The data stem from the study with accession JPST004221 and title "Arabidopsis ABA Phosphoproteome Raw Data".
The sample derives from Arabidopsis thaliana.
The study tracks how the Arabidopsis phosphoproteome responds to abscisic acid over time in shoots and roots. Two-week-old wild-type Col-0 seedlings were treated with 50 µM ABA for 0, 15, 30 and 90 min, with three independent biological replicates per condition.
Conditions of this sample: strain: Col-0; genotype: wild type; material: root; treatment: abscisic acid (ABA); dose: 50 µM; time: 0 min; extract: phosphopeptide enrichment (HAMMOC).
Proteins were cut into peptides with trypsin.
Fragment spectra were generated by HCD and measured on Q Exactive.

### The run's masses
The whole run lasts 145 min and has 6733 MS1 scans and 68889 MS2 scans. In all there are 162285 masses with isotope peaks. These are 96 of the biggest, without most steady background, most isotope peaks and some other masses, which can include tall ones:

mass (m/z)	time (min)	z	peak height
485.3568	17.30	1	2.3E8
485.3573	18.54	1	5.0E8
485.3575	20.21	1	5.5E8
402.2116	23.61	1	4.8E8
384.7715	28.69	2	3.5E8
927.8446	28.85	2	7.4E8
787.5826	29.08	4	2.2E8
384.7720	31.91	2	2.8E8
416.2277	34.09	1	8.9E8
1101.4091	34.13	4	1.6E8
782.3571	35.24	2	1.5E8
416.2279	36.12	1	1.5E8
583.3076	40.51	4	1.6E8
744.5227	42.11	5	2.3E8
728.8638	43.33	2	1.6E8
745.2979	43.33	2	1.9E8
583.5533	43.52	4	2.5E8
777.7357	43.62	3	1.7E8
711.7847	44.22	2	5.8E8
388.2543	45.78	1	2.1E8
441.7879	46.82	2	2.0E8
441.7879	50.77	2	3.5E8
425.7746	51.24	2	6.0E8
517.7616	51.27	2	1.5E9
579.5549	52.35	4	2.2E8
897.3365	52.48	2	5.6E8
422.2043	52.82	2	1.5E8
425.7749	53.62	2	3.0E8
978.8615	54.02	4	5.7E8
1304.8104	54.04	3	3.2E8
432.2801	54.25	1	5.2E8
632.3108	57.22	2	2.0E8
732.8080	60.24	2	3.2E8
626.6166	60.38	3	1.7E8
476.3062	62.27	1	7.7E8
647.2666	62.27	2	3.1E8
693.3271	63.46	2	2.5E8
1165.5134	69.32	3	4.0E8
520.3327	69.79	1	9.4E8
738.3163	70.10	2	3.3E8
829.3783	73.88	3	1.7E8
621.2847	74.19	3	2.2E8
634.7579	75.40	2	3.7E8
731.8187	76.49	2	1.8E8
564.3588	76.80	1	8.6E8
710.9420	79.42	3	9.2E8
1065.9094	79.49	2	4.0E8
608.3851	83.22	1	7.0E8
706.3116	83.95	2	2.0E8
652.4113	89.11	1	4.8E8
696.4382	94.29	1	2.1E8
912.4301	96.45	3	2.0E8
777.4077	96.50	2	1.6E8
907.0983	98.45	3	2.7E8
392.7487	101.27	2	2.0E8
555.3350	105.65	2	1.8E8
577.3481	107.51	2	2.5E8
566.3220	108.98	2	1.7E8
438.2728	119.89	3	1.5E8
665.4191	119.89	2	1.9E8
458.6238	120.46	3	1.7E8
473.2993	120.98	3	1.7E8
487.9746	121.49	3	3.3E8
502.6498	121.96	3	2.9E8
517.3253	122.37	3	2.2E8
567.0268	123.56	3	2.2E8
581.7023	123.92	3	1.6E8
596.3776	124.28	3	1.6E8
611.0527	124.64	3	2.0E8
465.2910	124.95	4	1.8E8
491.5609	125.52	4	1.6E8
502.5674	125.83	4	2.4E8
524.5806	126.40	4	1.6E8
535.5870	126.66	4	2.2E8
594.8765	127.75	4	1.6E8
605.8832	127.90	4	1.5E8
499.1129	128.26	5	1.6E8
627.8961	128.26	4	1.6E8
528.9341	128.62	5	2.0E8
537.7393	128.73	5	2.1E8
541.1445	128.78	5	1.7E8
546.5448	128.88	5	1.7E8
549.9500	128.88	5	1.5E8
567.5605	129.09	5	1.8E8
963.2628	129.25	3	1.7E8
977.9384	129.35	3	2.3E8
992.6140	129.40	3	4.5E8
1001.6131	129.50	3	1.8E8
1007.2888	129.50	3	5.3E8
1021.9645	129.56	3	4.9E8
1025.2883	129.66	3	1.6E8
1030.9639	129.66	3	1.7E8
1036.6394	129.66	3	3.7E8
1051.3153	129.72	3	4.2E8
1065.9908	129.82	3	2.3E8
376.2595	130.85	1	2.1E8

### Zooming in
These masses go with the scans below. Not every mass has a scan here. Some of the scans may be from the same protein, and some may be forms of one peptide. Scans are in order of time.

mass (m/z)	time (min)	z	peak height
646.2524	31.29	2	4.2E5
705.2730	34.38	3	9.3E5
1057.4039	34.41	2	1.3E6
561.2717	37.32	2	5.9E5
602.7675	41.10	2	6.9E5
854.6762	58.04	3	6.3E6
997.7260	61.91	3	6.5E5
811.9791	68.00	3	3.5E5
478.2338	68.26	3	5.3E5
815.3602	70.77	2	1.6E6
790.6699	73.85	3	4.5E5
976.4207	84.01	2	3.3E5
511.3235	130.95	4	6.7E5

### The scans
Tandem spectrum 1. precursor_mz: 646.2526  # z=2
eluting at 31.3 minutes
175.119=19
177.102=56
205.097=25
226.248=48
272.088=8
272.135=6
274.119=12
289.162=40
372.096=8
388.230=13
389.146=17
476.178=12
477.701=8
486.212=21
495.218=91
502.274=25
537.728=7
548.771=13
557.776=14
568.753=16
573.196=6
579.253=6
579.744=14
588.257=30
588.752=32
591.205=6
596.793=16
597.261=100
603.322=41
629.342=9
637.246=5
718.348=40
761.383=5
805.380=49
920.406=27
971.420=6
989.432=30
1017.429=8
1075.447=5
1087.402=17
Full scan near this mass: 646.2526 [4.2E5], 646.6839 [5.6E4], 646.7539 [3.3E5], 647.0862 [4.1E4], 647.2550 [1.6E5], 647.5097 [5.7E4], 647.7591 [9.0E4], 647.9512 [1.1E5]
Rank 1: GFS[Phospho]DSDTNVNR
Confidence in the match: 0.99
Assigned peaks:
175.119  y1
177.102  a2
205.097  b2
272.135  y2-17
274.119  b3-98
289.162  y2
372.096  b3
388.230  y3
389.146  b4-98
476.178  b5-98
495.218  y9-98^2
502.274  y4
568.753  y10-98^2
591.205  b6-98
597.261  precursor-98^2
603.322  y5
637.246  precursor-18^2
718.348  y6
805.380  y7
920.406  y8
989.432  y9-98
1087.402  y9

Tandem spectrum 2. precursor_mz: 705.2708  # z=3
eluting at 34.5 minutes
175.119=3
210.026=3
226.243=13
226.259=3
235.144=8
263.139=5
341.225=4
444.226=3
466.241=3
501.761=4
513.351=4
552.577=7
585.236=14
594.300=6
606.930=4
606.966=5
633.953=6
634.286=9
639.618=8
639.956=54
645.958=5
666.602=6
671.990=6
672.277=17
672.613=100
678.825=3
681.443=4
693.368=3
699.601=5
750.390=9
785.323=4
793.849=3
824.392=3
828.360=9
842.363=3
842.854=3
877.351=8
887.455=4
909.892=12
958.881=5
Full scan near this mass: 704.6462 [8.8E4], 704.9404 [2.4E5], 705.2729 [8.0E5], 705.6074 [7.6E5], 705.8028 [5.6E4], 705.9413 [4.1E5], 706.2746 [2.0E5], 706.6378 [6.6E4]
Rank 1: VYS[Phospho]DDERS[Phospho]DHGVQAGYR
Confidence in the match: 0.99
Assigned peaks:
175.119  y1
235.144  a2
263.139  b2
444.226  y8^2
466.241  y4
585.236  y10^2
594.300  y5
672.613  precursor-98^3
678.825  y12-98^2
693.368  y6
699.601  precursor-17^3
750.390  y7
785.323  y13^2
793.849  y14-98^2
877.351  y15-98^2
887.455  y8
958.881  y16-98^2

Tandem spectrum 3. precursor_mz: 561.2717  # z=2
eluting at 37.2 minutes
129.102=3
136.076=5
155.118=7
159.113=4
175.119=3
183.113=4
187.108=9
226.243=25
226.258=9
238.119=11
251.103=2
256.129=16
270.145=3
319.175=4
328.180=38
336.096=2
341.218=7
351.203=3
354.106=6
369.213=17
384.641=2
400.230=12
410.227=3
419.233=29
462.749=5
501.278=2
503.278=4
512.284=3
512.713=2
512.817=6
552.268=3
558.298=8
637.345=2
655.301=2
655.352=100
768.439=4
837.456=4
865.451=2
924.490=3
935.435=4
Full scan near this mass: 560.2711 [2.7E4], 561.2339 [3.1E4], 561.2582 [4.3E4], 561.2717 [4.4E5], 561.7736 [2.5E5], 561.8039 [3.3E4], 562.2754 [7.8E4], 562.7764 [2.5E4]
Rank 1: VSS[Phospho]LPGTPQR
Confidence in the match: 0.99
Assigned peaks:
159.113  a2
175.119  y1
187.108  b2
256.129  b3-98
319.175  y6-18^2
328.180  y6^2
336.096  b3-18
354.106  b3
369.213  b4-98
400.230  y3
419.233  y8-98^2
462.749  y9-98^2
501.278  y4
512.284  precursor-98^2
552.268  precursor-18^2
558.298  y5
637.345  y6-18
655.352  y6
768.439  y7
837.456  y8-98
924.490  y9-98
935.435  y8

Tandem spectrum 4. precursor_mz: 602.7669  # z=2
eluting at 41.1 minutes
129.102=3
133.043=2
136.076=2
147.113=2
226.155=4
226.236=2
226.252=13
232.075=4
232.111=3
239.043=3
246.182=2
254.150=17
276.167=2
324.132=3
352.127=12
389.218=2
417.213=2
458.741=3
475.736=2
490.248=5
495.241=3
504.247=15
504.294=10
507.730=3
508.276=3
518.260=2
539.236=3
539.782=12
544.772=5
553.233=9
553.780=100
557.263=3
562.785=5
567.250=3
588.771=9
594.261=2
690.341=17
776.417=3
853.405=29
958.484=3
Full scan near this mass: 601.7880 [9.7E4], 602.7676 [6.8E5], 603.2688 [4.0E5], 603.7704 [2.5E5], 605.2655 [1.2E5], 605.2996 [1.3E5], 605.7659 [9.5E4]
Rank 1: S[Phospho]ALYSPTETR
Confidence in the match: 0.99
Assigned peaks:
136.076  immonium Y
239.043  b2
254.150  b3-98
276.167  y2
324.132  a3
352.127  b3
417.213  b4-98
504.247  b5-98
553.780  precursor-98^2
690.341  y6
853.405  y7

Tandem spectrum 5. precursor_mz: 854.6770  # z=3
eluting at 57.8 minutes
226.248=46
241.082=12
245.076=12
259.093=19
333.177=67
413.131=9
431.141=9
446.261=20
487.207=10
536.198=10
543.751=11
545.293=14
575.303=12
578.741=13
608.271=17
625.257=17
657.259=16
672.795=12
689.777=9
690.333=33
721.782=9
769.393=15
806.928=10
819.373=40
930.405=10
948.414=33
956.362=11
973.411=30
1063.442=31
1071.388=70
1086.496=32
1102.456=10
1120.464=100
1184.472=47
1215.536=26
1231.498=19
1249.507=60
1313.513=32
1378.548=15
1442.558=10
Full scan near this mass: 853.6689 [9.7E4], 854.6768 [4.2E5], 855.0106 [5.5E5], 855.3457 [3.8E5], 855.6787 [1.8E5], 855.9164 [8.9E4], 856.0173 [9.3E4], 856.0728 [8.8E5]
Rank 1: KSSIES[Phospho]EDDLEEGDEEDEIGEK
Confidence in the match: 0.75
Runners-up: KS[Phospho]SIESEDDLEEGDEEDEIGEK (prob. 0.15); KSS[Phospho]IESEDDLEEGDEEDEIGEK (prob. 0.10)
Assigned peaks for the leading candidate:
241.082  int EE-18
245.076  int ED
259.093  int EE
333.177  y3
431.141  int EEGD
446.261  y4
487.207  b9-98^2
536.198  b9^2
543.751  b10-98^2
545.293  b5
575.303  y5
608.271  b11-98^2
625.257  y11^2
657.259  b11^2
672.795  b12-98^2
689.777  y12^2
690.333  y6
721.782  b12^2
819.373  y7
930.405  y8-18
948.414  y8
956.362  b8
973.411  b9-98
1063.442  y9
1071.388  b9
1086.496  b10-98
1102.456  y10-18
1120.464  y10
1184.472  b10
1215.536  b11-98
1231.498  y11-18
1249.507  y11
1313.513  b11
1378.548  y12
1442.558  b12

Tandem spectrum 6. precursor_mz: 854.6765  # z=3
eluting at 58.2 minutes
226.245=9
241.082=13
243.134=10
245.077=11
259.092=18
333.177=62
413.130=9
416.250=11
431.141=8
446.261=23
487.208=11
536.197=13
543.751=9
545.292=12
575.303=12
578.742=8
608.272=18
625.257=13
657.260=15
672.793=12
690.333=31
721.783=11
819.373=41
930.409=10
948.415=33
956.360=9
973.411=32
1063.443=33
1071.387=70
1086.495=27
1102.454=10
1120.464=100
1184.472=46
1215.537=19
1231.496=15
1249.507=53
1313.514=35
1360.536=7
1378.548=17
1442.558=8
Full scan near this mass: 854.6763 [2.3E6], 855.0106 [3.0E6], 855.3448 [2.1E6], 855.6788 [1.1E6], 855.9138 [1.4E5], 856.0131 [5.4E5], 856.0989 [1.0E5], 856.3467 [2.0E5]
Rank 1: KSSIES[Phospho]EDDLEEGDEEDEIGEK
Confidence in the match: 0.95
Assigned peaks:
241.082  int EE-18
243.134  int IE
245.077  int ED
259.092  int EE
333.177  y3
416.250  b4
431.141  int EEGD
446.261  y4
487.208  b9-98^2
536.197  b9^2
543.751  b10-98^2
545.292  b5
575.303  y5
608.272  b11-98^2
625.257  y11^2
657.260  b11^2
672.793  b12-98^2
690.333  y6
721.783  b12^2
819.373  y7
930.409  y8-18
948.415  y8
956.360  b8
973.411  b9-98
1063.443  y9
1071.387  b9
1086.495  b10-98
1102.454  y10-18
1120.464  y10
1184.472  b10
1215.537  b11-98
1231.496  y11-18
1249.507  y11
1313.514  b11
1360.536  y12-18
1378.548  y12
1442.558  b12

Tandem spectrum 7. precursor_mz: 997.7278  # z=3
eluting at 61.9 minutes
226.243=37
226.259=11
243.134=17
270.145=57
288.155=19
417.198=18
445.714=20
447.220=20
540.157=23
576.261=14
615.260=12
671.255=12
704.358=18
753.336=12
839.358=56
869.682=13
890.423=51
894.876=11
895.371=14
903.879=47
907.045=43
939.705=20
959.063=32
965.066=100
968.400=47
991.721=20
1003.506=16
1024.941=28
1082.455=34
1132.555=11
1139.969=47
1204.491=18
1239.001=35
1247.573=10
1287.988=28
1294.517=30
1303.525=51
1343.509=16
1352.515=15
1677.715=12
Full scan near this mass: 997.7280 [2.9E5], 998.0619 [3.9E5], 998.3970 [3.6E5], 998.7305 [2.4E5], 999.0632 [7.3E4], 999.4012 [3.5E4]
Rank 1: SSIES[Phospho]EDDLEEGDEEDEIGEKEGGEGK
Confidence in the match: 0.99
Assigned peaks:
243.134  int IE
270.145  b3-18
288.155  b3
417.198  b4
445.714  y9^2
447.220  y5
576.261  y6
615.260  b6-98
704.358  y7
753.336  y14^2
839.358  y16^2
890.423  y9
894.876  y17-18^2
895.371  y17-17^2
903.879  y17^2
939.705  y25^3
965.066  precursor-98^3
968.400  y18^2
991.721  precursor-18^3
1003.506  y10
1024.941  y19^2
1082.455  y20^2
1132.555  y11
1139.969  y21^2
1204.491  y22^2
1239.001  y23-98^2
1247.573  y12
1287.988  y23^2
1303.525  y24-98^2
1343.509  y24-18^2
1352.515  y24^2
1677.715  y16

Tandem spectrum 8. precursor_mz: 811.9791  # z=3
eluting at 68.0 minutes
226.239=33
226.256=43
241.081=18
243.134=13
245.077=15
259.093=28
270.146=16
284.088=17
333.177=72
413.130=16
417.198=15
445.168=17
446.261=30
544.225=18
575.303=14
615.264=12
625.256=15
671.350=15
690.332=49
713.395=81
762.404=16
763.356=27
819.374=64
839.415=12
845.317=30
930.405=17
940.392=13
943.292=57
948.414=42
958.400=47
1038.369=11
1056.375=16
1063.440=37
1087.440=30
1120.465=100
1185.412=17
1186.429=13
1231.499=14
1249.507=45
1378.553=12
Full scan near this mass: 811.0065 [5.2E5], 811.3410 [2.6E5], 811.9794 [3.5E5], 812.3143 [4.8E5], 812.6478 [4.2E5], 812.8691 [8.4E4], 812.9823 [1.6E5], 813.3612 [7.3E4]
Against scan 6, this peptide measures about 128.09 Da lighter. Recurring here: scan 6's y6, y7, y8, y9, y10, y11, y11^2 and y12. Moved by the same mass: scan 6's b5 to 417.198 (b4 here), b9 to 943.292 (b8 here), b10 to 1056.375 (b9 here), b11 to 1185.412 (b10 here).
Rank 1: SSIES[Phospho]EDDLEEGDEEDEIGEK
Confidence in the match: 0.70
Runners-up: S[Phospho]SIESEDDLEEGDEEDEIGEK (prob. 0.15); SS[Phospho]IESEDDLEEGDEEDEIGEK (prob. 0.15)
Assigned peaks for the leading candidate:
241.081  int EE-18
243.134  int IE
245.077  int ED
259.093  int EE
270.146  b3-18
333.177  y3
417.198  b4
446.261  y4
575.303  y5
615.264  b6-98
625.256  y11^2
690.332  y6
819.374  y7
845.317  b8-98
930.405  y8-18
943.292  b8
948.414  y8
958.400  b9-98
1038.369  b9-18
1056.375  b9
1063.440  y9
1087.440  b10-98
1120.465  y10
1185.412  b10
1231.499  y11-18
1249.507  y11
1378.553  y12

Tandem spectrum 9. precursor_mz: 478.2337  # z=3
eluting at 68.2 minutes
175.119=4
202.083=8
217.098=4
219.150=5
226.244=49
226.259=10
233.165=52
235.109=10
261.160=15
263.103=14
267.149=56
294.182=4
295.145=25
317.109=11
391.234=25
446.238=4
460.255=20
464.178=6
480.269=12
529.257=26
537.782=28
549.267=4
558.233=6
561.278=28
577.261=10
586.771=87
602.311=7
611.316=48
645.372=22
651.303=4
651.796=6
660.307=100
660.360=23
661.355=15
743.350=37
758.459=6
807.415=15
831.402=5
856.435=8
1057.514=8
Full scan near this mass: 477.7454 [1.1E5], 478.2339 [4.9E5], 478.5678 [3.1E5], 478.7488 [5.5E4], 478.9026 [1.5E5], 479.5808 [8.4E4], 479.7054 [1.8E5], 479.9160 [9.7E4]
Rank 1: IFDSNIGKS[Phospho]PFK
Confidence in the match: 0.99
Assigned peaks:
202.083  int SN
233.165  a2
235.109  int FD-28
261.160  b2
263.103  int FD
294.182  y2
317.109  int DSN
391.234  y3
460.255  y4-98
464.178  int FDSN
480.269  y9-98^2
529.257  y9^2
537.782  y10-98^2
549.267  a5
558.233  y4
577.261  b5
586.771  y10^2
611.316  y11-98^2
645.372  y6-98
651.303  y11-18^2
651.796  y11-17^2
660.307  y11^2
743.350  y6
758.459  y7-98
856.435  y7
1057.514  y9

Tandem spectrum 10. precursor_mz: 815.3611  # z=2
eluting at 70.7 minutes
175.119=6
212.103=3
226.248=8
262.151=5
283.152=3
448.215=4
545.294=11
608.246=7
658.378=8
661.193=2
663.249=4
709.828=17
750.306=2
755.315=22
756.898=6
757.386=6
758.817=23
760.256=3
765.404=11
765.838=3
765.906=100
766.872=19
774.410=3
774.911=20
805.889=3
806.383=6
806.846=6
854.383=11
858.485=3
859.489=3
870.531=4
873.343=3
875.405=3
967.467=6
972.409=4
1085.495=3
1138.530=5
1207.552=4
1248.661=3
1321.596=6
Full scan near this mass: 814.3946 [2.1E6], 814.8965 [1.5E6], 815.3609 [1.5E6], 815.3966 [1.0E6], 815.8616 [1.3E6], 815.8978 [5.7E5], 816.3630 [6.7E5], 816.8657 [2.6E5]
Rank 1: IPNS[Phospho]GNLVFC[Carbamidomethyl]GESR
Confidence in the match: 0.99
Assigned peaks:
175.119  y1
262.151  y2
448.215  y4
608.246  y5
663.249  b6
709.828  y13-98^2
750.306  y13-17^2
755.315  y6
758.817  y13^2
806.846  precursor-17^2
854.383  y7
875.405  b8
967.467  y8
1138.530  y10
1207.552  y11-98
1321.596  y12-98

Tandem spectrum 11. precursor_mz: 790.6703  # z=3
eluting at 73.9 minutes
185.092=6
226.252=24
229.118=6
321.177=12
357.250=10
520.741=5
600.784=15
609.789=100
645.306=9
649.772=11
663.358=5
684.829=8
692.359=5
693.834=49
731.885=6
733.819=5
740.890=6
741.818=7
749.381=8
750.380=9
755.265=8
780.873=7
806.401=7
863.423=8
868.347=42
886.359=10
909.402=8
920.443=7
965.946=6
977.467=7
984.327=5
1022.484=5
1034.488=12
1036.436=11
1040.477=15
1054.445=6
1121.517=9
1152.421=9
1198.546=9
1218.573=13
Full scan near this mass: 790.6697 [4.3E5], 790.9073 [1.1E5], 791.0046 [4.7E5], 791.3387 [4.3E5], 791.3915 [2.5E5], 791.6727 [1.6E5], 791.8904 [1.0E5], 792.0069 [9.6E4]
Rank 1: T[Phospho]TDGWDDLPAPSGGGGGGGGSAVSSK
Confidence in the match: 0.50
Runners-up: TT[Phospho]DGWDDLPAPSGGGGGGGGSAVSSK (prob. 0.50)
Assigned peaks for the leading candidate:
185.092  b2-98
229.118  int DL
321.177  y3
600.784  y16-18^2
609.789  y16^2
645.306  y17^2
684.829  y18-18^2
692.359  y8
693.834  y18^2
749.381  y9
750.380  y19^2
806.401  y10
863.423  y11
886.359  b8-98
920.443  y12
977.467  y13
984.327  b8
1034.488  y14
1054.445  b10-98
1121.517  y15
1152.421  b10
1218.573  y16

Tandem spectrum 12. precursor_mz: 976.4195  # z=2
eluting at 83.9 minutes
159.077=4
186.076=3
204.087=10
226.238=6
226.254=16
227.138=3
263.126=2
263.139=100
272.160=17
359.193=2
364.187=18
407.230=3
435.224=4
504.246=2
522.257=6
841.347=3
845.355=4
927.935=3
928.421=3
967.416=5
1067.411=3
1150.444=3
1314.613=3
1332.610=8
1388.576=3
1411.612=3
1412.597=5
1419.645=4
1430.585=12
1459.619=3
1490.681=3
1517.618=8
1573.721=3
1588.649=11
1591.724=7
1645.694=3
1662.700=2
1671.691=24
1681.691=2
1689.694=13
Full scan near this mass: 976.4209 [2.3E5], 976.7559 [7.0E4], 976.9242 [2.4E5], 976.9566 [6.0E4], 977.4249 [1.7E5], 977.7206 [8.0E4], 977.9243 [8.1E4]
Rank 1: SALYSPTETRS[Phospho]DAETPF
Confidence in the match: 0.50
Runners-up: SALYSPTET[Phospho]RSDAETPF (prob. 0.30); SALYSPT[Phospho]ETRSDAETPF (prob. 0.15)
Assigned peaks for the leading candidate:
159.077  b2
263.139  y2
272.160  b3
364.187  y3
407.230  a4
435.224  b4
504.246  b5-18
522.257  b5
845.355  b15^2
967.416  precursor-18^2
1332.610  y12-98
1388.576  b12
1419.645  y13-98
1430.585  y12
1459.619  b13
1490.681  b14-98
1517.618  y13
1588.649  b14
1591.724  b15-98
1671.691  b15-18
1689.694  b15

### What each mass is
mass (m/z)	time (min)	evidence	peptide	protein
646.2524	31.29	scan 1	GFS[Phospho]DSDTNVNR	PB1 domain-containing protein (A0A654EQW2)
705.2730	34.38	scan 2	VYS[Phospho]DDERS[Phospho]DHGVQAGYR	PB1 domain-containing protein (A0A654EQW2)
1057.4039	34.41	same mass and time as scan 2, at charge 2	VYS[Phospho]DDERS[Phospho]DHGVQAGYR	PB1 domain-containing protein (A0A654EQW2)
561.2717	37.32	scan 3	VSS[Phospho]LPGTPQR	GATA28
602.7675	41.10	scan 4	S[Phospho]ALYSPTETR	TMKL1
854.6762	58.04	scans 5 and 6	KSSIES[Phospho]EDDLEEGDEEDEIGEK	TMKL1
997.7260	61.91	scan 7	SSIES[Phospho]EDDLEEGDEEDEIGEKEGGEGK	TMKL1
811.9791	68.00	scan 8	SSIES[Phospho]EDDLEEGDEEDEIGEK (site uncertain)	TMKL1
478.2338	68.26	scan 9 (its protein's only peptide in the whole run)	IFDSNIGKS[Phospho]PFK	FKBP53 (rests on one peptide)
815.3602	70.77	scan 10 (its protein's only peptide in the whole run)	IPNS[Phospho]GNLVFC[Carbamidomethyl]GESR	At5g67200 (rests on one peptide)
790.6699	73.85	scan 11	T[Phospho]TDGWDDLPAPSGGGGGGGGSAVSSK (site uncertain)	PB1 domain-containing protein (A0A654EQW2)
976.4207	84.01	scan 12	SALYSPTETRS[Phospho]DAETPF (site uncertain)	TMKL1
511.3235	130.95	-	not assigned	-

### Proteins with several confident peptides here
- Scans 1, 2 and 11: 3 peptides of PB1 domain-containing protein (AN1_LOCUS7164, A0A654EQW2). These scans cover residues 49-74, 216-226 and 380-396 of its 720 residues.
- Scans 4, 5, 6, 7, 8 and 12: 5 peptides of Putative kinase-like protein TMKL1 (TMKL1, P33543). These scans cover residues 329-356 and 658-674 of its 674 residues.